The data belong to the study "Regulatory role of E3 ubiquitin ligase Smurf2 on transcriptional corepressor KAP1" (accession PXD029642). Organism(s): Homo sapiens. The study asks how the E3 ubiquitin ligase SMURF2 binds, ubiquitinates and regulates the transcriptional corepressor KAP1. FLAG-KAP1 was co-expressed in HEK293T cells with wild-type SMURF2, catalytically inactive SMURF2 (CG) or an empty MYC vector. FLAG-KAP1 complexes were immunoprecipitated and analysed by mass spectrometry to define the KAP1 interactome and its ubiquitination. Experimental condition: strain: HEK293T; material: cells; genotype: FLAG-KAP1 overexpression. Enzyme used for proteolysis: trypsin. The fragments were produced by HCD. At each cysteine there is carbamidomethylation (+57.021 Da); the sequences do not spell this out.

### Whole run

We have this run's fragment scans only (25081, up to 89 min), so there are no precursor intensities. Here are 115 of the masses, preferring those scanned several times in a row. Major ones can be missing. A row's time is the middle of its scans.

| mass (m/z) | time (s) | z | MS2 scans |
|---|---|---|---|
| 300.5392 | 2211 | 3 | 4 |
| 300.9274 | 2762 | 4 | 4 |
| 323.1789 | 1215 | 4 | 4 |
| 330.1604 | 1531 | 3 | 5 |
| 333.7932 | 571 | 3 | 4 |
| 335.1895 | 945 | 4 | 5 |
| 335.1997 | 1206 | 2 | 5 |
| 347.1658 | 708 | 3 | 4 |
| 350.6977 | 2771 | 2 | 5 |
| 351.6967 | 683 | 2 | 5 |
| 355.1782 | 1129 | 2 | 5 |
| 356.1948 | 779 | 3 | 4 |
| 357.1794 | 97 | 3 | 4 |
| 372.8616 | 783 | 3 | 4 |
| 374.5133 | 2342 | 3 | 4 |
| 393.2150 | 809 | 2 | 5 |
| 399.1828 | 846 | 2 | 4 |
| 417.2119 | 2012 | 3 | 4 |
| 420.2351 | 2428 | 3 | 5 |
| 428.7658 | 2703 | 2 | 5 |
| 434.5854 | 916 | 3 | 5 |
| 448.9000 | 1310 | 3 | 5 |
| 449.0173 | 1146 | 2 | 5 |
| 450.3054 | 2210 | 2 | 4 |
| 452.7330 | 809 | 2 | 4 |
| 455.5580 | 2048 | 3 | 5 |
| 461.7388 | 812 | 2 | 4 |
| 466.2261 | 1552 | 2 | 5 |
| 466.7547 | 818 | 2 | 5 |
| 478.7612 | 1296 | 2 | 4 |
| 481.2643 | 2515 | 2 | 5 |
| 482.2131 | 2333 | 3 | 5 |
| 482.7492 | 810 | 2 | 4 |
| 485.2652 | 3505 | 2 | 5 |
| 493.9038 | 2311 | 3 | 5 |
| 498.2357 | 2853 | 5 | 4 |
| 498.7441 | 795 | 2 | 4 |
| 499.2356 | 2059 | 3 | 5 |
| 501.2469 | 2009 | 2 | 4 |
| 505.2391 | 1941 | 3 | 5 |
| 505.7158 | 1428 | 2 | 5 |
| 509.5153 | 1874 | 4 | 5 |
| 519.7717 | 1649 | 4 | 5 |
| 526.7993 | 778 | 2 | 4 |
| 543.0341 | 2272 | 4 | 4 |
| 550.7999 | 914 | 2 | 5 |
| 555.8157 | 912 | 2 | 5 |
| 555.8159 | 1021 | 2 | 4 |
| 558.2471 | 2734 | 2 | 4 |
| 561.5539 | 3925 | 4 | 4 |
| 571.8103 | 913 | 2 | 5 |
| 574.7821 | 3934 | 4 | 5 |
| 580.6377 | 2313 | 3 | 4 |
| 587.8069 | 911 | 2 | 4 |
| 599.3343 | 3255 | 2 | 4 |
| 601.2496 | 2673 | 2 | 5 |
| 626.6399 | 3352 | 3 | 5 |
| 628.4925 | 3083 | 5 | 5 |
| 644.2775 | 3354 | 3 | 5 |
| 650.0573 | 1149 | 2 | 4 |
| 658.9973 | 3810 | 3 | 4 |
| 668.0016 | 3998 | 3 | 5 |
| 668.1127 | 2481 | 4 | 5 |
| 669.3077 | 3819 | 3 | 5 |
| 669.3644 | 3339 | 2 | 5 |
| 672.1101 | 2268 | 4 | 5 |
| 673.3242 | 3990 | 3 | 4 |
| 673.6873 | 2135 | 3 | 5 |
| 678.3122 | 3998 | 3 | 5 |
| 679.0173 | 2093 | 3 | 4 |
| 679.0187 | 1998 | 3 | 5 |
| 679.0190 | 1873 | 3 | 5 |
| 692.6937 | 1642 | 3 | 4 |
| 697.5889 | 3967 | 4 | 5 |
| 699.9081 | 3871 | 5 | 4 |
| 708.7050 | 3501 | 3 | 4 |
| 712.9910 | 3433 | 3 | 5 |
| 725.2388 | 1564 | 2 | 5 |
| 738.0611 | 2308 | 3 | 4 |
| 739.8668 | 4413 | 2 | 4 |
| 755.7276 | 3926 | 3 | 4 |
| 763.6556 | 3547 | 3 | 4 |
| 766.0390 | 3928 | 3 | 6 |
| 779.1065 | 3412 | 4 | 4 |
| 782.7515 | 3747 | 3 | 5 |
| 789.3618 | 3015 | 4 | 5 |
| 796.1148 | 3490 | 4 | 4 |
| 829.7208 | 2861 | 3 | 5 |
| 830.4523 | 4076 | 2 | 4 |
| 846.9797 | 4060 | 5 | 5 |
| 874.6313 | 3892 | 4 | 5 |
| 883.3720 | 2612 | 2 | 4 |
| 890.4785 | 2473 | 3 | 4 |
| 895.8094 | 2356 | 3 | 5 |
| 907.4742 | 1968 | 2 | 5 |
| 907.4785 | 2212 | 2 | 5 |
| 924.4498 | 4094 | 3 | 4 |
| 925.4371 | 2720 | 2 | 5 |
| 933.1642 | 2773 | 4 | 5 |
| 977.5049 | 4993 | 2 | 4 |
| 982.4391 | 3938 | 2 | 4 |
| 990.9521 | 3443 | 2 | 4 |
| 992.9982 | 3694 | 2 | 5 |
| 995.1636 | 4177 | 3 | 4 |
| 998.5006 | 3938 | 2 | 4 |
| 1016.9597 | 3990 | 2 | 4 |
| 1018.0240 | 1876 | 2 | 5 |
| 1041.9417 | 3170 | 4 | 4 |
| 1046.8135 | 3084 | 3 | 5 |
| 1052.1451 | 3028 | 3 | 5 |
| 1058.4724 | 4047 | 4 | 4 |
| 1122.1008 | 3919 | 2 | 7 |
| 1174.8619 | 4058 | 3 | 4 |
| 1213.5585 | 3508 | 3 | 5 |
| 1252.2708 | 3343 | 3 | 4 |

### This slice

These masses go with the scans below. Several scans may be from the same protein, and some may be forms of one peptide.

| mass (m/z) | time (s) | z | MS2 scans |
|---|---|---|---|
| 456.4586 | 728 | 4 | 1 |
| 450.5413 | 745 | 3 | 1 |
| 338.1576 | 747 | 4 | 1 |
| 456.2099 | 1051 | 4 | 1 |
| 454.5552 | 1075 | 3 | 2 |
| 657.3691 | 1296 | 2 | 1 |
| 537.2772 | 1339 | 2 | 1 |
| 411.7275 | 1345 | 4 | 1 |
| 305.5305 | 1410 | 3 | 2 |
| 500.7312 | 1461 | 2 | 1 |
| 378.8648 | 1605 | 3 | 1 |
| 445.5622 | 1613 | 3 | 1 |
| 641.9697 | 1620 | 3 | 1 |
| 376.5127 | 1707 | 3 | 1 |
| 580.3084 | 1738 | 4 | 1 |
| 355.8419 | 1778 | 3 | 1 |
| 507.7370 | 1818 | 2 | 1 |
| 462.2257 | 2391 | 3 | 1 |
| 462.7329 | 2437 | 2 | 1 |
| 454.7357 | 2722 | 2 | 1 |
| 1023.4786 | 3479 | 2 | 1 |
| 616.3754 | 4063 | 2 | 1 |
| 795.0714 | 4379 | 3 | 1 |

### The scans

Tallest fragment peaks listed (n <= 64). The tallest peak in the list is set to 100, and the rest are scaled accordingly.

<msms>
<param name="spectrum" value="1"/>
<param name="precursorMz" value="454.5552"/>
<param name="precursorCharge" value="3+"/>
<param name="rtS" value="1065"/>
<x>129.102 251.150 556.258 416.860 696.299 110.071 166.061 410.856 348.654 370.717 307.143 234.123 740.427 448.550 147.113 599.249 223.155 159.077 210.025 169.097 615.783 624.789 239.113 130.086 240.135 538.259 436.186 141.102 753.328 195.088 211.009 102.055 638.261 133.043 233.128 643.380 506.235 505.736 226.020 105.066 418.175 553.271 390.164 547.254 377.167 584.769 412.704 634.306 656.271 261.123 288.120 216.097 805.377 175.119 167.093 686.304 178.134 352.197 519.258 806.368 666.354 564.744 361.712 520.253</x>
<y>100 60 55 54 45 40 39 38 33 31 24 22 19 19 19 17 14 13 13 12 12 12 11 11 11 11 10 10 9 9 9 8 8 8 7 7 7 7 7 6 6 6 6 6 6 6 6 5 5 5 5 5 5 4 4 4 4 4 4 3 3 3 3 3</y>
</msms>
Assignments: y_1 +K 147.113 | y_2 +C 307.143 | y_3 +E 436.186 | y_4 +Y 599.249 | y_5 +P 696.299 | y_5(2+) 348.654 | y_6(2+) +K 412.704 | y_8(2+) +GE 505.736 | y_9(2+) +T 556.258 | y_10(2+) +H 624.789 | y_10(3+) 416.860 | b_2 +IH 251.150 | b_3 +T 352.197 | b_5 +GE 538.259 | b_6 +K 666.354 | y_1-H2O 129.102 | y_1-NH3 130.086 | y_3-H2O 418.175 | y_9-H2O(2+) 547.254 | y_10-H2O(2+) 615.783 | b_5-H2O 520.253 | b_9-H2O(2+) 519.258 | a_2 223.155 | parent-H2O(3+) 448.550 | int. TG 159.077 | int. PY-CO 233.128 | int. HT 239.113 | int. PY 261.123 | int. TGE 288.120 | int. PYE 390.164 | E immonium 102.055 | H immonium 110.071 | C(cam) immonium 133.043 | y_8(2+) isotope 506.235
Top candidate: IHTGEKPYECK
Reliability: 80%
Also possible: LHTGEKPYECK [20%]
Leucine and isoleucine cannot be told apart here.
From: Zinc finger protein 709 (ZNF709, Q8N972) (or a close relative)

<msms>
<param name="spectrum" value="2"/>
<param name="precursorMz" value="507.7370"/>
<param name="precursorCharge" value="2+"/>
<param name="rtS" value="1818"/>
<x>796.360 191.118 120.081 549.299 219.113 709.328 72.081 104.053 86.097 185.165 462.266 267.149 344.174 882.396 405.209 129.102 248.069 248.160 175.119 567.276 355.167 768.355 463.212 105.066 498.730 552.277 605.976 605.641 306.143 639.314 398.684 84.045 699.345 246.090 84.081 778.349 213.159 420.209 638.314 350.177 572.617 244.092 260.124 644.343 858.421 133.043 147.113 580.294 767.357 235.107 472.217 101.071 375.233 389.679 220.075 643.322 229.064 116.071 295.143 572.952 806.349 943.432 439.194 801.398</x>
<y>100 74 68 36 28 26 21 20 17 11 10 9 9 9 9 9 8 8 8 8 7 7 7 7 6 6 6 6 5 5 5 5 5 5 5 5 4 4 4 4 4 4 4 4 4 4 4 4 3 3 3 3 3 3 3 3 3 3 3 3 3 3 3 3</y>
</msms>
Assignments: y_1 +R 175.119 | y_3 +SI 375.233 | y_4 +S 462.266 | y_5 +S 549.299 | y_6 +C 709.328 | y_6(2+) 355.167 | y_7 +S 796.360 | y_7(2+) 398.684 | y_8 +F 943.432 | y_8(2+) 472.217 | b_2 +AF 219.113 | b_3 +S 306.143 | y_7-H2O 778.349 | y_7-H2O(2+) 389.679 | y_8-H2O(2+) 463.212 | a_2 191.118 | parent-H2O(2+) 498.730 | int. SC-CO 220.075 | int. FS 235.107 | int. SC 248.069 | L/I immonium 86.097 | F immonium 120.081 | C(cam) immonium 133.043
Top candidate: AFSCSSSIR
Reliability: 50%
Also possible: AFSCSSSLR [50%]
Leucine and isoleucine cannot be told apart here.
From: Zinc finger protein 709 (ZNF709, Q8N972) (or a close relative)

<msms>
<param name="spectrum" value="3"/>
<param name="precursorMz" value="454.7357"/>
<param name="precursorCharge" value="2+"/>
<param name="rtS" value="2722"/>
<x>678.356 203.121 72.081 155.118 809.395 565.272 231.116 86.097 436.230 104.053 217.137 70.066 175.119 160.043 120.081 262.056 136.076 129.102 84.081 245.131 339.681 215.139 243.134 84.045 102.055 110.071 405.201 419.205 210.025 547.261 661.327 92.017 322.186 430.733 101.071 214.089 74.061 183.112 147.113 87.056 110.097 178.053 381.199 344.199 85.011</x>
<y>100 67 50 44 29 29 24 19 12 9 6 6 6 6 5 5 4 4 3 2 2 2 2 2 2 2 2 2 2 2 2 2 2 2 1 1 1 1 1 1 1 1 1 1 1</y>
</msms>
Assignments: y_1 +R 175.119 | y_2 +F 322.186 | y_3 +N 436.230 | y_4 +E 565.272 | y_5 +L 678.356 | y_5(2+) 339.681 | y_6 +M 809.395 | y_6(2+) 405.201 | b_2 +VM 231.116 | b_3 +L 344.199 | y_3-NH3 419.205 | y_4-H2O 547.261 | y_5-NH3 661.327 | a_2 203.121 | int. LE-CO 215.139 | int. ML-CO 217.137 | int. LE 243.134 | int. ML 245.131 | V immonium 72.081 | E-H2O immonium 84.045 | L/I immonium 86.097 | N immonium 87.056 | E immonium 102.055 | M immonium 104.053 | F immonium 120.081
Top candidate: VMLENFR
Reliability: 99%
From: Zinc finger protein 45 (ZNF45, Q02386) (or a close relative)

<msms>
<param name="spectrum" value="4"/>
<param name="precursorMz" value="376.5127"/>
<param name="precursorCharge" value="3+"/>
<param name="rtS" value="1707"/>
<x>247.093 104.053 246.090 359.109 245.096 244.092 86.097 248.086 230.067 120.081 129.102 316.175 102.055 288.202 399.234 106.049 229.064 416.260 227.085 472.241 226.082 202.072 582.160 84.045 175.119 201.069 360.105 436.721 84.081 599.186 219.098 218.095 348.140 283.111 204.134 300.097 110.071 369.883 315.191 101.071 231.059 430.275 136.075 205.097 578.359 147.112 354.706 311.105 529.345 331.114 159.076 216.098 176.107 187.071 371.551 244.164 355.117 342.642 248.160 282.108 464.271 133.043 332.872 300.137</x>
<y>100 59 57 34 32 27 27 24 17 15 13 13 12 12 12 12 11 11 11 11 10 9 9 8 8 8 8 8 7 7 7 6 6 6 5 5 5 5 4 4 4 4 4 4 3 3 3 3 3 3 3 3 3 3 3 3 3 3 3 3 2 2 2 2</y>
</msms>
Assignments: y_1 +R 175.119 | y_2 +L 288.202 | y_3 +Q 416.260 | y_4 +L 529.345 | b_3 +CGH 355.117 | b_5 +ED 599.186 | b_5(2+) 300.097 | y_3-NH3 399.234 | a_1 133.043 | E-H2O immonium 84.045 | L/I immonium 86.097 | Q immonium 101.071 | E immonium 102.055 | H immonium 110.071
Top candidate: CGHEDLQLR
Reliability: 90%
From: Zinc finger protein 430 (ZNF430, Q9H8G1)

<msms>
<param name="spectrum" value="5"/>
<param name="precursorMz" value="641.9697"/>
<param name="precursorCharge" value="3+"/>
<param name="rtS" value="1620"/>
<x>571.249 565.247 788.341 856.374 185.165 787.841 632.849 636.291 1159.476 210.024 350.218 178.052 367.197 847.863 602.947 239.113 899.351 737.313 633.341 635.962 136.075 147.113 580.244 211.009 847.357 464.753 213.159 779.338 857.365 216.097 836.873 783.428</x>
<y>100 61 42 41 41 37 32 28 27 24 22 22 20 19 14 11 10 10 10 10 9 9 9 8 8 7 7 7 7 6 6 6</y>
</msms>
Assignments: y_1 +K 147.113 | y_3 +YG 367.197 | y_7 899.351 | y_9 +PY 1159.476 | y_9(2+) 580.244 | y_12(2+) +GEK 737.313 | y_13(2+) +T 787.841 | y_14(2+) +H 856.374 | y_14(3+) 571.249 | b_2 +VI 213.159 | b_3 +H 350.218 | y_13-NH3(2+) 779.338 | y_14-H2O(2+) 847.357 | y_14-NH3(2+) 847.863 | a_2 185.165 | parent-H2O(3+) 635.962 | parent-NH3(3+) 636.291 | int. HT 239.113 | Y immonium 136.075 | y_13(2+) isotope 788.341
Top candidate: VIHTGEKPYNCEEYGK
Reliability: 90%
From: Zinc finger protein 430 (ZNF430, Q9H8G1)

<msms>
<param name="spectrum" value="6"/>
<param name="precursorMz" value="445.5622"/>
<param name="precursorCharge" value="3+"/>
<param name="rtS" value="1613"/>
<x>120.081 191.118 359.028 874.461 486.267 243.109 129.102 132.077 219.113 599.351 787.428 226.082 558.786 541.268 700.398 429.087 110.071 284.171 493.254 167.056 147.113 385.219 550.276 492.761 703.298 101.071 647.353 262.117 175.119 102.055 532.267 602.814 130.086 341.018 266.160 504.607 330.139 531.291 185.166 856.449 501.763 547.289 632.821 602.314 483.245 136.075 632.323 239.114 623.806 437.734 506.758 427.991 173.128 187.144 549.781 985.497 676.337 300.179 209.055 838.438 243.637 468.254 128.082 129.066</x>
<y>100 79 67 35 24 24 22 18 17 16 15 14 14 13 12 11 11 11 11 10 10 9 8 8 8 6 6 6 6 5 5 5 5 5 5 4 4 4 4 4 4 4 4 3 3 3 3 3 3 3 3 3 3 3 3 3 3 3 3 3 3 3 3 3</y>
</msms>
Assignments: y_1 +K 147.113 | y_2 +H 284.171 | y_3 +T 385.219 | y_4 +T 486.267 | y_4(2+) 243.637 | y_5 +L 599.351 | y_5(2+) 300.179 | y_6 +T 700.398 | y_7 +S 787.428 | y_8 +S 874.461 | y_8(2+) 437.734 | y_9(2+) +Q 501.763 | y_10(2+) +N 558.786 | y_11(2+) +F 632.323 | b_2 +AF 219.113 | y_1-H2O 129.102 | y_1-NH3 130.086 | y_2-H2O 266.160 | y_4-H2O 468.254 | y_8-H2O 856.449 | y_9-NH3 985.497 | y_9-H2O(2+) 492.761 | y_9-NH3(2+) 493.254 | y_10-H2O(2+) 549.781 | y_10-NH3(2+) 550.276 | y_11-NH3(2+) 623.806 | a_2 191.118 | int. TH 239.114 | int. NQ 243.109 | int. FN 262.117 | int. NQS 330.139 | Q immonium 101.071 | H immonium 110.071 | F immonium 120.081 | y_11(2+) isotope 632.821
Top candidate: AFNQSSTLTTHK
Reliability: 99%
From: Zinc finger protein 430 (ZNF430, Q9H8G1) (or a close relative)

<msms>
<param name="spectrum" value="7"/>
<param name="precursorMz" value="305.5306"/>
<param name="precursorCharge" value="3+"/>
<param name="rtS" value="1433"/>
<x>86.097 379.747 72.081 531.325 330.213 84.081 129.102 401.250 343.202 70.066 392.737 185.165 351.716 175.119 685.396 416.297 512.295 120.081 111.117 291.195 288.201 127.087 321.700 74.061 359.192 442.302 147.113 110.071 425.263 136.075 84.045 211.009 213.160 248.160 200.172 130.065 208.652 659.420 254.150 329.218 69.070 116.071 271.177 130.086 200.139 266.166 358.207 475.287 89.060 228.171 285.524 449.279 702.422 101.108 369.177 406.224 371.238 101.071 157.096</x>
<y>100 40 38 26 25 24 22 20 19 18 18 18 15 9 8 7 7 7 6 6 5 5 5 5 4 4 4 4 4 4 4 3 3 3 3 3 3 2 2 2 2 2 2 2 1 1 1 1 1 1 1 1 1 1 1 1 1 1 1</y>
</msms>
Assignments: y_1 +R 175.119 | y_2 +I 288.201 | y_3 +K 416.297 | y_3(2+) 208.652 | y_4 +D 531.325 | y_4(2+) 266.166 | y_5 +K(carb) 702.422 | y_5(2+) 351.716 | y_6(2+) +V 401.250 | b_2 +LV 213.160 | y_2-NH3 271.177 | y_3-NH3(2+) 200.139 | y_5-NH3 685.396 | y_5-NH3(2+) 343.202 | y_6-NH3(2+) 392.737 | a_2 185.165 | V immonium 72.081 | K-NH3 immonium 84.081 | L/I immonium 86.097 | K immonium 101.108
Top candidate: LVK(carb)DKIR
Reliability: 65%
Also possible: (carb)-LVKDKIR [25%]
Localization is not certain.
From: BTB/POZ domain-containing protein KCTD5 (KCTD5, Q9NXV2) (or a close relative)

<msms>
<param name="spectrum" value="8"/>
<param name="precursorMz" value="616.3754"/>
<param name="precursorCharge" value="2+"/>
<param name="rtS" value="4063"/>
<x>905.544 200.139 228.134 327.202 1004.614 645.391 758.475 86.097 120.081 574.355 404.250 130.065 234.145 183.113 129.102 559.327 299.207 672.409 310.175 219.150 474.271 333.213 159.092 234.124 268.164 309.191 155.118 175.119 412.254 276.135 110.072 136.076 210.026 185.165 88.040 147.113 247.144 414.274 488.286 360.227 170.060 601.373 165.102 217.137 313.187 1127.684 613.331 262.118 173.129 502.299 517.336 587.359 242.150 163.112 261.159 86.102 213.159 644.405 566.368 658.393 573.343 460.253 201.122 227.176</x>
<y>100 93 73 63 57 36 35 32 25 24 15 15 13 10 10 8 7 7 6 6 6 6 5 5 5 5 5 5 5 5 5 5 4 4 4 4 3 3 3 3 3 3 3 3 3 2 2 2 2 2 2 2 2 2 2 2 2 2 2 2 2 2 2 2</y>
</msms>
Assignments: y_1 +K 147.113 | y_2 +S 234.145 | y_3 +V 333.213 | y_4 +A 404.250 | y_5 +I 517.336 | y_6 +G 574.355 | y_7 +A 645.391 | y_8 +L 758.475 | y_9 +F 905.544 | y_10 +V 1004.614 | b_2 +NL 228.134 | b_3 +V 327.202 | b_4 +F 474.271 | b_5 +L 587.359 | b_6 +A 658.393 | y_1-H2O 129.102 | b_3-H2O 309.191 | b_3-NH3 310.175 | a_2 200.139 | a_3 299.207 | int. LV-CO 185.165 | int. LV 213.159 | int. VF-CO 219.150 | int. LAG 242.150 | int. VF 247.144 | int. FL 261.159 | int. AGIA 313.187 | int. LVF 360.227 | L/I immonium 86.097 | F immonium 120.081
Top candidate: NLVFLAGIAVSK
Reliability: 99%
From: Zinc finger protein 430 (ZNF430, Q9H8G1) (or a close relative)

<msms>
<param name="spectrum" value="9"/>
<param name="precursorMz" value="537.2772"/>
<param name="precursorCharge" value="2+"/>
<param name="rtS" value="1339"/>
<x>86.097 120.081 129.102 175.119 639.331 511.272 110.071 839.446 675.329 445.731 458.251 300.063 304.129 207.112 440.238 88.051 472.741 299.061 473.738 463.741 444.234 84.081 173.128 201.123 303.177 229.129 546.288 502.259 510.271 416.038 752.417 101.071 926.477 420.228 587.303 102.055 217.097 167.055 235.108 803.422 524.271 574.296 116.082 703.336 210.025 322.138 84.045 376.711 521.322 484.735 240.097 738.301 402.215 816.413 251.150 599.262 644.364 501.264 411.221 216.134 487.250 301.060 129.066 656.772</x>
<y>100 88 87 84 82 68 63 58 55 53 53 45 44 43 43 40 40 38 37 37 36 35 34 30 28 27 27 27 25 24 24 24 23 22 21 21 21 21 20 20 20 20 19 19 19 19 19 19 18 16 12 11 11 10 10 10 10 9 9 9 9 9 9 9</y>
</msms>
Assignments: y_1 +R 175.119 | y_2 +Q 303.177 | y_3 +H 440.238 | y_4 +A 511.272 | y_5 +Q 639.331 | y_6 +L 752.417 | y_6(2+) 376.711 | y_7 +S 839.446 | y_7(2+) 420.228 | y_8 +S 926.477 | y_8(2+) 463.741 | b_2 +FS 235.108 | b_3 +S 322.138 | y_7-H2O(2+) 411.221 | b_2-H2O 217.097 | b_3-H2O 304.129 | a_2 207.112 | int. SL-CO 173.128 | int. SL 201.123 | Q-NH3 immonium 84.045 | L/I immonium 86.097 | Q immonium 101.071 | H immonium 110.071 | F immonium 120.081
Top candidate: FSSLQAHQR
Reliability: 99%
From: Zinc finger protein 45 (ZNF45, Q02386)

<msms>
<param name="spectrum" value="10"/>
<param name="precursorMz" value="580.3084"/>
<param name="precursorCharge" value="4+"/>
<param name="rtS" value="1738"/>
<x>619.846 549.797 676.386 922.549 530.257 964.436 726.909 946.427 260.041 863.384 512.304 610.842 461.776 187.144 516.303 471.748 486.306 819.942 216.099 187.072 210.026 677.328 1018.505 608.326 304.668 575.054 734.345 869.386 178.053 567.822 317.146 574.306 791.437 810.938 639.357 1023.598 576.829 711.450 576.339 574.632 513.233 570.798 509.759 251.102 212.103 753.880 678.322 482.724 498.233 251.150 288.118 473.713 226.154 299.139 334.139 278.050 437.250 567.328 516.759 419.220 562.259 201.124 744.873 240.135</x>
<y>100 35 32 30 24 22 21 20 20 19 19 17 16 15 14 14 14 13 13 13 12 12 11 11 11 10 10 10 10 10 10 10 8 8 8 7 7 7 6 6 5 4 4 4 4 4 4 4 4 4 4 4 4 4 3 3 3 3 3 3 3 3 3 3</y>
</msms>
Assignments: y_4 486.306 | y_6 +PK 711.450 | y_8 +PN 922.549 | y_8(2+) 461.776 | y_9 +T 1023.598 | y_9(2+) 512.304 | y_10(2+) +Q 576.339 | y_11(2+) +S 619.846 | y_12(2+) +I 676.386 | y_13(2+) +T 726.909 | y_14(2+) +E 791.437 | y_15(2+) +G 819.942 | b_5 530.257 | b_6 +F 677.328 | b_7 +G 734.345 | b_8 +E 863.384 | b_9 +T 964.436 | b_9(2+) 482.724 | y_10-H2O(2+) 567.328 | y_10-NH3(2+) 567.822 | y_11-H2O(2+) 610.842 | y_15-H2O(2+) 810.938 | b_2-H2O 240.135 | b_5-NH3 513.233 | b_9-H2O 946.427 | b_9-H2O(2+) 473.713 | parent-H2O(4+) 575.054 | int. EG 187.072 | int. IS 201.124 | int. PN 212.103 | int. SQ 216.099 | int. PK 226.154 | int. GET 288.118 | int. SQT 317.146 | int. FGE 334.139 | int. PNPK 437.250
Top candidate: KEGSQFGETISQTPNPKPNKK isolated at M+3
Reliability: 99%
From: Zinc finger protein 709 (ZNF709, Q8N972)

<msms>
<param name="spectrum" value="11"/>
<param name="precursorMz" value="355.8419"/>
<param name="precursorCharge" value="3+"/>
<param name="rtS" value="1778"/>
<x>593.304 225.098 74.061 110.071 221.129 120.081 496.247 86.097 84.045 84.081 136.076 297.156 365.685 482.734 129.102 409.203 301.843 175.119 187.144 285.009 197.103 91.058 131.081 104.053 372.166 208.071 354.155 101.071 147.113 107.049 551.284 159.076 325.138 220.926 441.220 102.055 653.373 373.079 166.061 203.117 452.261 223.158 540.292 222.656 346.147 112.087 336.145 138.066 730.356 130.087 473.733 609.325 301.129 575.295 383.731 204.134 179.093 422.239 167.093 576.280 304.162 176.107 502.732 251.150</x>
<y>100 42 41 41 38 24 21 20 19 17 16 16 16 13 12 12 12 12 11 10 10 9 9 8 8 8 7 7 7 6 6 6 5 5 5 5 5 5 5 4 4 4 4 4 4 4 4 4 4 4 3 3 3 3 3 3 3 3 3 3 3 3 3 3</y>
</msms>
Assignments: y_1 +R 175.119 | y_4 +SSF 496.247 | y_5 +P 593.304 | y_5(2+) 297.156 | y_6 +H 730.356 | y_6(2+) 365.685 | y_7(2+) +S 409.203 | y_8(2+) +F 482.734 | y_5-H2O 575.295 | y_5-NH3 576.280 | y_8-H2O(2+) 473.733 | a_1 74.061 | a_2 221.129 | int. SH-CO 197.103 | int. SH 225.098 | int. FSH-H2O 354.155 | int. FSH 372.166 | H immonium 110.071 | R-NH3 immonium 112.087 | F immonium 120.081
Top candidate: TFSHPSSFR
Reliability: 99%
From: Zinc finger protein 709 (ZNF709, Q8N972)

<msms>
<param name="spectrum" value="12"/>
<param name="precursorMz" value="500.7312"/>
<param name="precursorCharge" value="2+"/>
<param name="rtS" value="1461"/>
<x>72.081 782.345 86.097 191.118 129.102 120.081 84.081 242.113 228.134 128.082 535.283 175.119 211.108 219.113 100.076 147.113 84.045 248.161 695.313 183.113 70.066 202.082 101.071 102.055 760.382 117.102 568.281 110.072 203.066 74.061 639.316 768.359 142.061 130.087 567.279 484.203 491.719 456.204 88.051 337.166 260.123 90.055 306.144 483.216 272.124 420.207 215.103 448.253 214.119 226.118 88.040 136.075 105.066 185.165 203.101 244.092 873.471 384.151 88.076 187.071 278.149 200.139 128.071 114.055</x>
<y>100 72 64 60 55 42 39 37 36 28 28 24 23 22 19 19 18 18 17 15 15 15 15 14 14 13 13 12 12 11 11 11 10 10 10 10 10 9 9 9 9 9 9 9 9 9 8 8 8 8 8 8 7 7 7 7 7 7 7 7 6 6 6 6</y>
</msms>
Assignments: y_1 +R 175.119 | y_4 +SSV 448.253 | y_5 +S 535.283 | y_6 +C 695.313 | y_7 +S 782.345 | b_2 +AF 219.113 | b_3 +S 306.144 | y_8-H2O(2+) 456.204 | a_2 191.118 | a_3 278.149 | parent-H2O(2+) 491.719 | V immonium 72.081 | F immonium 120.081
Top candidate: AFSCSSSVR
Reliability: 99%
From: Zinc finger protein 709 (ZNF709, Q8N972)

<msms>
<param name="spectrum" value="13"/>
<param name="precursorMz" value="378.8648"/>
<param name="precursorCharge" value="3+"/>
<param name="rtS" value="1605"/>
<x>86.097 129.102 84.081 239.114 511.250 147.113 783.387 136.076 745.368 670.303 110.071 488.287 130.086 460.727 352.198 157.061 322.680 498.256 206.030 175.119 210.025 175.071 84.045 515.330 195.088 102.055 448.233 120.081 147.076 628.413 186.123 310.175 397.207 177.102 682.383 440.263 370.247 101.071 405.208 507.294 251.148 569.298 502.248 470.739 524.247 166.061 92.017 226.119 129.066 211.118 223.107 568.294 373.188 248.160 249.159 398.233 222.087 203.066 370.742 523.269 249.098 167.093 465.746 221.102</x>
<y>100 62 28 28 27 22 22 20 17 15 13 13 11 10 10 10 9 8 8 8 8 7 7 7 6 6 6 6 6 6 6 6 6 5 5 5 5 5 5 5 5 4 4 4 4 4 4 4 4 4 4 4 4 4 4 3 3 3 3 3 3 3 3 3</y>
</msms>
Assignments: y_1 +K 147.113 | y_2 +Y 310.175 | y_3 +S 397.207 | y_4 +T 498.256 | y_6 +GD 670.303 | y_7 +I 783.387 | y_8(2+) +H 460.727 | y_9(2+) +T 511.250 | b_3 +ITH 352.198 | y_1-H2O 129.102 | y_1-NH3 130.086 | y_2-NH3(2+) 147.076 | y_9-H2O(2+) 502.248 | parent-NH3(3+) 373.188 | int. TH-CO 211.118 | int. TH-H2O 221.102 | int. TH 239.114 | int. HI 251.148 | K-NH3 immonium 84.081 | L/I immonium 86.097 | H immonium 110.071 | Y immonium 136.076
Top candidate: ITHIGDTSYK
Reliability: 99%
From: Zinc finger protein 430 (ZNF430, Q9H8G1)

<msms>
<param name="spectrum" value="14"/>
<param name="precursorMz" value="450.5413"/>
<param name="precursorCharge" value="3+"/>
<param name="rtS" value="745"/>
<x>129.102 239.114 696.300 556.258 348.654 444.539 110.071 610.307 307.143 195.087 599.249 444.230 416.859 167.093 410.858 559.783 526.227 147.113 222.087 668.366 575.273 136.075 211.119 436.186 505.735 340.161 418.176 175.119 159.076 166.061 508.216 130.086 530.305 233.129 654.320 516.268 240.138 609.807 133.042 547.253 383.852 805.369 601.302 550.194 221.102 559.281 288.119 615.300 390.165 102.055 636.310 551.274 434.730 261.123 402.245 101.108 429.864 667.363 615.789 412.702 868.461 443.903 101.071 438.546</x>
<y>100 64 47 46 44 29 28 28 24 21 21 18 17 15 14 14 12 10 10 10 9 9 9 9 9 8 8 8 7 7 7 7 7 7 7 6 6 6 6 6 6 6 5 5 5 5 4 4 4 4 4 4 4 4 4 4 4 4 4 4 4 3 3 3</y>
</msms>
Assignments: y_1 +K 147.113 | y_2 +C 307.143 | y_3 +E 436.186 | y_4 +Y 599.249 | y_5 +P 696.300 | y_5(2+) 348.654 | y_6(2+) +K 412.702 | y_8(2+) +GE 505.735 | y_9(2+) +T 556.258 | y_10(3+) +H 416.859 | b_2 +TH 239.114 | b_3 +T 340.161 | b_5 +GE 526.227 | b_6 +K 654.320 | y_1-H2O 129.102 | y_1-NH3 130.086 | y_3-H2O 418.176 | y_9-H2O(2+) 547.253 | b_2-H2O 221.102 | b_5-H2O 508.216 | b_6-H2O 636.310 | a_2 211.119 | parent-H2O(3+) 444.539 | int. TG 159.076 | int. PY-CO 233.129 | int. PY 261.123 | int. TGE 288.119 | int. PYE 390.165 | int. PYEC 550.194 | K immonium 101.108 | E immonium 102.055 | H immonium 110.071 | C(cam) immonium 133.042 | Y immonium 136.075
Top candidate: THTGEKPYECK
Reliability: 99%
From: Zinc finger protein 709 (ZNF709, Q8N972) (or a close relative)

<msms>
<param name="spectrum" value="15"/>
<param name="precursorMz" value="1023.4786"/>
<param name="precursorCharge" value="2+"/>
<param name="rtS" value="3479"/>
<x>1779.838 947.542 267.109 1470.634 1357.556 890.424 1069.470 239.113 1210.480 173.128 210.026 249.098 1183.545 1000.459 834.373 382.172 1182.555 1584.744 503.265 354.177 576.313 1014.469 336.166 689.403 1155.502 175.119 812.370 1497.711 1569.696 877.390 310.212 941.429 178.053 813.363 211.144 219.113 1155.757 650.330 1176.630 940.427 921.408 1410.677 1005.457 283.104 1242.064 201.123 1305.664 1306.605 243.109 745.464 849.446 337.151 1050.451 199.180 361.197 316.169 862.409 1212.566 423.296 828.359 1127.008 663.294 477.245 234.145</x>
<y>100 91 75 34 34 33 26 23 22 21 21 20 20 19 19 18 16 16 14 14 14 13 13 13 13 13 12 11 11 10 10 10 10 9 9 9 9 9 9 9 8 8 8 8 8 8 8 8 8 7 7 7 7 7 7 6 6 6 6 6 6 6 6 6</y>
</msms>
Assignments: y_1 +R 175.119 | y_2 +W 361.197 | y_6 812.370 | y_7 +Q 940.427 | y_8 +E 1069.470 | y_9 +I 1182.555 | y_11 +N(deam)L 1410.677 | b_2 +AF 219.113 | y_7 isotope 941.429
Top candidate: AFNQSSN(deam)LIEQSNSYWR isolated at M+1
Reliability: 85%
Also possible: other [15%]
From: Zinc finger protein 430 (ZNF430, Q9H8G1)

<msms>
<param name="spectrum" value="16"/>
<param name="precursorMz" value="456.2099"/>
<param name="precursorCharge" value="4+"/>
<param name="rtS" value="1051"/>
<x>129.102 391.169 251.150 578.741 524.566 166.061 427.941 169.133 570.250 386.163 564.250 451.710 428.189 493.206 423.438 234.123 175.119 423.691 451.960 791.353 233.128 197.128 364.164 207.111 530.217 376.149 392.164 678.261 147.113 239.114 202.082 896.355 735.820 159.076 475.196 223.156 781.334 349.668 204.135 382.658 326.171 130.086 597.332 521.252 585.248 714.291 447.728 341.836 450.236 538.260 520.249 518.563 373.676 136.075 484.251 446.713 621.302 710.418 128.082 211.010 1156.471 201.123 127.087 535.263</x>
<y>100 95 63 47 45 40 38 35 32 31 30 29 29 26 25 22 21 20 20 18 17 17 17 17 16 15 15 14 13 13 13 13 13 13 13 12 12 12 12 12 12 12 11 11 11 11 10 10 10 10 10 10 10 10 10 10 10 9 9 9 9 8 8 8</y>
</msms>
Assignments: y_1 +K 147.113 | y_2 +G 204.135 | y_3 +C 364.164 | y_4 +E 493.206 | y_5 +K 621.302 | y_6 +C 781.334 | y_6(2+) 391.169 | y_7 +D 896.355 | y_8(2+) +Y 530.217 | y_9 +P 1156.471 | y_9(2+) 578.741 | y_9(3+) 386.163 | y_12(2+) +GEK 735.820 | y_13(3+) +T 524.566 | y_14(3+) +H 570.250 | y_14(4+) 427.941 | b_2 +IH 251.150 | b_5 +TGE 538.260 | b_9(2+) 521.252 | y_1-H2O 129.102 | y_1-NH3 130.086 | y_4-H2O 475.196 | y_6-NH3(2+) 382.658 | b_5-H2O 520.249 | a_2 223.156 | parent-H2O(4+) 451.710 | int. TG 159.076 | int. HT 239.114 | int. PYD 376.149 | Y immonium 136.075 | y_14(4+) isotope 428.189 | parent-H2O(4+) isotope 451.960
Top candidate: IHTGEKPYDCKECGK
Reliability: 99%
From: Zinc finger protein 709 (ZNF709, Q8N972) (or a close relative)

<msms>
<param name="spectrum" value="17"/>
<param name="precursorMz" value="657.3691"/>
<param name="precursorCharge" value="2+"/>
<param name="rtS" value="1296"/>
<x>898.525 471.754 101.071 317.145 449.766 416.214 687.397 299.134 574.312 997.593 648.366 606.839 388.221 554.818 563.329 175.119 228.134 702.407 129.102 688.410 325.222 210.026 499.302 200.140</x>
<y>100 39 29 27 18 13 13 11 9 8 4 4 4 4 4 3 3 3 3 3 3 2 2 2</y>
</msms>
Assignments: y_1 +R 175.119 | y_4 +HVY 574.312 | y_5 +K 702.407 | y_7 +PV 898.525 | y_7(2+) 449.766 | y_8 +V 997.593 | y_8(2+) 499.302 | y_9(2+) +Q 563.329 | b_3 +TSQ 317.145 | b_4 +V 416.214 | y_9-NH3(2+) 554.818 | b_3-H2O 299.134 | a_4 388.221 | parent-H2O(2+) 648.366 | int. QV-CO 200.140 | int. QV 228.134 | int. PVK 325.222 | Q immonium 101.071
Top candidate: TSQVPVKHVYR
Reliability: 99%
From: BTB/POZ domain-containing protein KCTD5 (KCTD5, Q9NXV2)

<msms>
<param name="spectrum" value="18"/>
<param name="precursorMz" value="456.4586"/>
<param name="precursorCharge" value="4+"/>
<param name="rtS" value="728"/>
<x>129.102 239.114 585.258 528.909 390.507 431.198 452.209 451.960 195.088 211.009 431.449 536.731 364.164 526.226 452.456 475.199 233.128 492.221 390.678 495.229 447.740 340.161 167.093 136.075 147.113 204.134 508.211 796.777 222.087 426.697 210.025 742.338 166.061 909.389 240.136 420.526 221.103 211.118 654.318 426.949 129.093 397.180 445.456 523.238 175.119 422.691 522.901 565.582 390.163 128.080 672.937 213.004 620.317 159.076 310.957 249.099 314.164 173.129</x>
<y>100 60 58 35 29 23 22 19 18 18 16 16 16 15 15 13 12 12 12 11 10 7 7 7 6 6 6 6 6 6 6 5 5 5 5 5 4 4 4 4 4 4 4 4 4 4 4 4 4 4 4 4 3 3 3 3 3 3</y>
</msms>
Relative to scan 14, this peptide measures about 473.20 Da heavier. Recurring here: that scan's b_2, b_3, b_5, b_6 and y_1. Moved by the same mass, divided by the ion's charge: that scan's y_3 to 909.389 (y_7 here), y_5(2+) to 585.258 (y_9(2+) here), y_8(2+) to 742.338 (y_12(2+) here).
Assignments: y_1 +K 147.113 | y_2 +G 204.134 | y_3 +C 364.164 | y_4 +Q 492.221 | y_5 +K 620.317 | y_6(2+) +C 390.678 | y_7 +E 909.389 | y_8(2+) +Y 536.731 | y_9(2+) +P 585.258 | y_9(3+) 390.507 | y_12(2+) +GEK 742.338 | y_12(3+) 495.229 | y_13(3+) +T 528.909 | y_14(4+) +H 431.198 | b_2 +TH 239.114 | b_3 +T 340.161 | b_4 +G 397.180 | b_5 +E 526.226 | b_6 +K 654.318 | y_1-H2O 129.102 | y_4-NH3 475.199 | b_2-H2O 221.103 | b_5-H2O 508.211 | a_2 211.118 | parent-H2O(4+) 451.960 | parent-NH3(4+) 452.209 | int. TG 159.076 | int. PYE 390.163 | Y immonium 136.075 | y_14(4+) isotope 431.449 | parent-NH3(4+) isotope 452.456
Top candidate: THTGEKPYECKQCGK
Reliability: 90%
Also possible: THTGEKPYECQKCGK [5%]
Different peptides fit this precursor.
From: Zinc finger protein 709 (ZNF709, Q8N972) (or a close relative)

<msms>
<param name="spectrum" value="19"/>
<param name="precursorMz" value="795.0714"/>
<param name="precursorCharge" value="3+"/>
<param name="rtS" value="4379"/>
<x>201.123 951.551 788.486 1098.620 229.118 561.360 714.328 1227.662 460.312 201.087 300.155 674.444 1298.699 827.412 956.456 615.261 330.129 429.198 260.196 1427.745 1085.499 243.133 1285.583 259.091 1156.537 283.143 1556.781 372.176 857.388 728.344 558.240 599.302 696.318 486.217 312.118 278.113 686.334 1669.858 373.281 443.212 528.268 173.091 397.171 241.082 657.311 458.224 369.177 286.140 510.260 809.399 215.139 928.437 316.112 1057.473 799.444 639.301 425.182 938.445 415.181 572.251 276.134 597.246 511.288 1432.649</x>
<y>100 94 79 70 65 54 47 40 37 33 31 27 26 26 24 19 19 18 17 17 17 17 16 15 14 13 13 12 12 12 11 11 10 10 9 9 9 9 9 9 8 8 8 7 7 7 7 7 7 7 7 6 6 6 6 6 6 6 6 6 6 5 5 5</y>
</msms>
Assignments: y_2 +IK 260.196 | y_3 +L 373.281 | y_4 +S 460.312 | y_5 +T 561.360 | y_6 +I 674.444 | y_7 +N 788.486 | y_8 +Y 951.551 | y_9 +F 1098.620 | y_10 +E 1227.662 | y_11 +A 1298.699 | y_12 +E 1427.745 | y_13 +E 1556.781 | y_14 +L 1669.858 | b_2 +DL 229.118 | b_3 +A 300.155 | b_4 +E 429.198 | b_5 +E 558.240 | b_6 +G 615.261 | b_7 +V 714.328 | b_8 +L 827.412 | b_9 +E 956.456 | b_10 +E 1085.499 | b_11 +A 1156.537 | b_12 +E 1285.583 | b_13 +F 1432.649 | b_6-H2O 597.246 | b_7-H2O 696.318 | b_8-H2O 809.399 | b_9-H2O 938.445 | a_2 201.123 | a_7 686.334 | int. AE-CO 173.091 | int. AE 201.087 | int. IT 215.139 | int. EE-H2O 241.082 | int. LE 243.133 | int. EE 259.091 | int. YN 278.113 | int. EGV 286.140 | int. AEE-H2O 312.118 | int. EEG 316.112 | int. AEE 330.129 | int. LEE 372.176 | int. EEGV 415.181 | int. FYN 425.182 | int. LAEE 443.212
Top candidate: DLAEEGVLEEAEFYNITSLIK
Reliability: 99%
From: BTB/POZ domain-containing protein KCTD5 (KCTD5, Q9NXV2)

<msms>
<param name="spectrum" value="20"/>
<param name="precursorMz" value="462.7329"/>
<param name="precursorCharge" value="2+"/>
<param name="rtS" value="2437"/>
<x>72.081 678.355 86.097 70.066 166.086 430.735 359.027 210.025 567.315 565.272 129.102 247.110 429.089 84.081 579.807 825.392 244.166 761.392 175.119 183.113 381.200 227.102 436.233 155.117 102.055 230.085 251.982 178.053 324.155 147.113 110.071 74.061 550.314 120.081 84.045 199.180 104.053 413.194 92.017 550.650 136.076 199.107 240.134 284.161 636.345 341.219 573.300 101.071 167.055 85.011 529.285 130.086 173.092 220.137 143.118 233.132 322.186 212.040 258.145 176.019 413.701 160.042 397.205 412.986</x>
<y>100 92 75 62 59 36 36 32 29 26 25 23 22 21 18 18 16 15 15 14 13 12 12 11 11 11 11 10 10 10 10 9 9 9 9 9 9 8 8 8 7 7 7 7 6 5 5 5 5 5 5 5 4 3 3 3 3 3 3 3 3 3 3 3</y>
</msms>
Against scan 3, this peptide measures about 15.99 Da heavier. The peaks in common include that scan's y_1, y_2, y_3, y_4 and y_5. Moved by the same mass: scan 3's b_2 to 247.110, y_6 to 825.392.
Assignments: y_1 +R 175.119 | y_2 +F 322.186 | y_3 +N 436.233 | y_4 +E 565.272 | y_5 +L 678.355 | y_6 +M(ox) 825.392 | b_2 +VM(ox) 247.110 | y_6-CH4SO 761.392 | b_2-CH4SO 183.113 | parent-CH4SO(2+) 430.735 | V immonium 72.081 | E-H2O immonium 84.045 | L/I immonium 86.097 | E immonium 102.055 | M immonium 104.053 | F immonium 120.081
Top candidate: VM(ox)LENFR
Reliability: 99%
From: Zinc finger protein 45 (ZNF45, Q02386) (or a close relative)

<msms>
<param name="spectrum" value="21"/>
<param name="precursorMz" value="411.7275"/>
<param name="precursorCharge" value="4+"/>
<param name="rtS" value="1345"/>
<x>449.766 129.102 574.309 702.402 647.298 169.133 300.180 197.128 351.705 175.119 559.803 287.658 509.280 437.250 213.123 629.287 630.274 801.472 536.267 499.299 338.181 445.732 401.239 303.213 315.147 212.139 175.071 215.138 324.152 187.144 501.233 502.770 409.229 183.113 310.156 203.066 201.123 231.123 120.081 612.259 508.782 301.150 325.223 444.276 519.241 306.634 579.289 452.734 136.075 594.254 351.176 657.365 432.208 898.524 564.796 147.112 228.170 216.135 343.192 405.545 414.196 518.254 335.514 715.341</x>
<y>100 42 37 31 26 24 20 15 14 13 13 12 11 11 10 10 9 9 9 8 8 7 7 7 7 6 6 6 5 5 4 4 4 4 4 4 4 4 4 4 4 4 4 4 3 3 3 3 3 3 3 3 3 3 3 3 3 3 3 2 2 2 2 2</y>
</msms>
Relative to scan 17, this peptide measures about 330.16 Da heavier. Shared peaks include that scan's y_1, y_4, y_5, y_7, y_7(2+) and y_8(2+). Shifted by that mass: scan 17's b_3 to 647.298 (b_6 here).
Assignments: y_1 +R 175.119 | y_2 +Y 338.181 | y_3 +V 437.250 | y_4 +H 574.309 | y_4(2+) 287.658 | y_5 +K 702.402 | y_5(2+) 351.705 | y_6 +V 801.472 | y_6(2+) 401.239 | y_7 +P 898.524 | y_7(2+) 449.766 | y_7(3+) 300.180 | y_8(2+) +V 499.299 | y_11(2+) +TSQ 657.365 | b_2 +DS 203.066 | b_4 +KT 432.208 | b_5 +S 519.241 | b_6 +Q 647.298 | b_6(2+) 324.152 | y_5-NH3(2+) 343.192 | b_4-H2O 414.196 | b_5-H2O 501.233 | b_6-H2O 629.287 | b_6-NH3 630.274 | b_6-H2O(2+) 315.147 | a_2 175.071 | int. VP-CO 169.133 | int. VP 197.128 | int. SK 216.135 | int. VK 228.170 | int. PVK 325.223 | Y immonium 136.075
Top candidate: DSKTSQVPVKHVYR
Reliability: 99%
From: BTB/POZ domain-containing protein KCTD5 (KCTD5, Q9NXV2)

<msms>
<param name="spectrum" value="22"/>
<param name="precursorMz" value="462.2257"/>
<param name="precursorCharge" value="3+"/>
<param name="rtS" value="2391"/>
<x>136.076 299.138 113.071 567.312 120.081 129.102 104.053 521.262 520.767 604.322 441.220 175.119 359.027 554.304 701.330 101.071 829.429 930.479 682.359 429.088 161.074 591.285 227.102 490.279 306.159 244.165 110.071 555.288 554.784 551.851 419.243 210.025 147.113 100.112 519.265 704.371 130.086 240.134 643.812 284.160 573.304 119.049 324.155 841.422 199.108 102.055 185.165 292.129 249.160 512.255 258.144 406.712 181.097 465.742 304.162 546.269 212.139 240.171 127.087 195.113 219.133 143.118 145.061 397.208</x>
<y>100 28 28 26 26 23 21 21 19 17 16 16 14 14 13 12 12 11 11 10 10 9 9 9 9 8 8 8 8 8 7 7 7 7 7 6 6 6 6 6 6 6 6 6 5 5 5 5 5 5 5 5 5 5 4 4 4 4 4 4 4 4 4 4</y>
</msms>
Assignments: y_1 +R 175.119 | y_2 +E 304.162 | y_3 +H 441.220 | y_4 +I 554.304 | y_5 +Q 682.359 | y_6 +F 829.429 | y_7 +T 930.479 | y_7(2+) 465.742 | y_8-H2O(2+) 520.767 | y_8-NH3(2+) 521.262 | a_2 299.138 | int. YQ 292.129 | Q immonium 101.071 | E immonium 102.055 | H immonium 110.071 | F immonium 120.081 | Y immonium 136.076
Top candidate: YYQTFQIHER
Reliability: 99%
From: Zinc finger protein 709 (ZNF709, Q8N972)

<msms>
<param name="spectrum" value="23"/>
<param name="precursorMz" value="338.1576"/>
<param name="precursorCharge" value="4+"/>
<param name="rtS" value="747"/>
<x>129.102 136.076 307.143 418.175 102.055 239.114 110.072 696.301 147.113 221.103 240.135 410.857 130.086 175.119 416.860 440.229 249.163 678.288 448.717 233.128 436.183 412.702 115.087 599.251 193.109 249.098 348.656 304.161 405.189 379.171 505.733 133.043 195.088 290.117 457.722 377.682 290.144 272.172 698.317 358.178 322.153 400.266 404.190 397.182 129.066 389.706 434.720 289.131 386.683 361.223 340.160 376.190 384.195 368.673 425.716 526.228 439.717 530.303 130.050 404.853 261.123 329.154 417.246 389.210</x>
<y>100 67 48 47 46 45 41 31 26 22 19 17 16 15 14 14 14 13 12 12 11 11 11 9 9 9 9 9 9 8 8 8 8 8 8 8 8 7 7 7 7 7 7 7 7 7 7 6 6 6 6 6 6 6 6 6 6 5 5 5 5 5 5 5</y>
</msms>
Same neutral mass as scan 14, in a different charge state and at about the same time. Recurring here: that scan's y_2, y_3, y_4, y_5, y_5(2+), y_6(2+), y_8(2+) and y_10(3+).
Assignments: y_1 +K 147.113 | y_2 +C 307.143 | y_3 +E 436.183 | y_4 +Y 599.251 | y_5 +P 696.301 | y_5(2+) 348.656 | y_6(2+) +K 412.702 | y_8(2+) +GE 505.733 | y_10(3+) +HT 416.860 | b_2 +TH 239.114 | b_3 +T 340.160 | b_4 +G 397.182 | b_5 +E 526.228 | b_7(2+) +KP 376.190 | b_8(2+) +Y 457.722 | y_1-H2O 129.102 | y_1-NH3 130.086 | y_2-H2O 289.131 | y_2-NH3 290.117 | y_3-H2O 418.175 | y_5-H2O 678.288 | y_6-NH3(2+) 404.190 | b_2-H2O 221.103 | b_3-H2O 322.153 | b_4-H2O 379.171 | b_8-H2O(2+) 448.717 | int. PY-CO 233.128 | int. PY 261.123 | E immonium 102.055 | H immonium 110.072 | C(cam) immonium 133.043 | Y immonium 136.076
Top candidate: THTGEKPYECK
Reliability: 99%
From: Zinc finger protein 709 (ZNF709, Q8N972) (or a close relative)

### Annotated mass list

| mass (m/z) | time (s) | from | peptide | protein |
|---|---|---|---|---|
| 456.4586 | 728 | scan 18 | THTGEKPYECKQCGK | ZNF709 (or a close relative) |
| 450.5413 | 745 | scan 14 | THTGEKPYECK | ZNF709 (or a close relative) |
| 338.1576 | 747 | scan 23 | THTGEKPYECK | ZNF709 (or a close relative) |
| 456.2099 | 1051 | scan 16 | IHTGEKPYDCKECGK | ZNF709 (or a close relative) |
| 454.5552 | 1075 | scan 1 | IHTGEKPYECK (I or L uncertain) | ZNF709 (or a close relative) |
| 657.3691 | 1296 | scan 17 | TSQVPVKHVYR | KCTD5 |
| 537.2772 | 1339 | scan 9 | FSSLQAHQR | ZNF45 |
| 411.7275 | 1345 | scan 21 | DSKTSQVPVKHVYR | KCTD5 |
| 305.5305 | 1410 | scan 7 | LVK(carb)DKIR (site uncertain) | KCTD5 (or a close relative) |
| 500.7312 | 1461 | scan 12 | AFSCSSSVR | ZNF709 |
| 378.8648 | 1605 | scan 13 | ITHIGDTSYK | ZNF430 |
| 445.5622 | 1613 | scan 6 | AFNQSSTLTTHK | ZNF430 (or a close relative) |
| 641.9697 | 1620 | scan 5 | VIHTGEKPYNCEEYGK | ZNF430 |
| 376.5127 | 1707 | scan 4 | CGHEDLQLR | ZNF430 |
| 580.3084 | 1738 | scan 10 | KEGSQFGETISQTPNPKPNKK isolated at M+3 | ZNF709 |
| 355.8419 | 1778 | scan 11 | TFSHPSSFR | ZNF709 |
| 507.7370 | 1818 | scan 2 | AFSCSSSIR (I or L uncertain) | ZNF709 (or a close relative) |
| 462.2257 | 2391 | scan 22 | YYQTFQIHER | ZNF709 |
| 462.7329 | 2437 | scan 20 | VM(ox)LENFR | ZNF45 (or a close relative) |
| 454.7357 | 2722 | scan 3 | VMLENFR | ZNF45 (or a close relative) |
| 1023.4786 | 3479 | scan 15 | AFNQSSN(deam)LIEQSNSYWR isolated at M+1 | ZNF430 |
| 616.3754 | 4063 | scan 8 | NLVFLAGIAVSK | ZNF430 (or a close relative) |
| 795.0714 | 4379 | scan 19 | DLAEEGVLEEAEFYNITSLIK | KCTD5 |

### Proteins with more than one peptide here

- Scans 1, 2, 10, 11, 12, 14, 16, 18, 22 and 23: 9 peptides of Zinc finger protein 709 (ZNF709, Q8N972). These scans cover residues 74-94, 189-199, 232-240, 263-272, 329-343, 385-399, 428-436, 469-479 and 540-548 of its 641 residues. 5 of the peptides could also come from a close relative.
- Scans 3, 9 and 20: 2 peptides of Zinc finger protein 45 (ZNF45, Q02386). These scans cover residues 36-42 and 204-212 of its 682 residues. 1 of the peptides could also come from a close relative.
- Scans 4, 5, 6, 8, 13 and 15: 6 peptides of Zinc finger protein 430 (ZNF430, Q9H8G1). These scans cover residues 70-81, 138-146, 353-364, 505-514 and 533-565 of its 570 residues. 2 of the peptides could also come from a close relative.
- Scans 7, 17, 19 and 21: 4 peptides of BTB/POZ domain-containing protein KCTD5 (KCTD5, Q9NXV2). These scans cover residues 116-143 and 146-159 of its 234 residues. 1 of the peptides could also come from a close relative.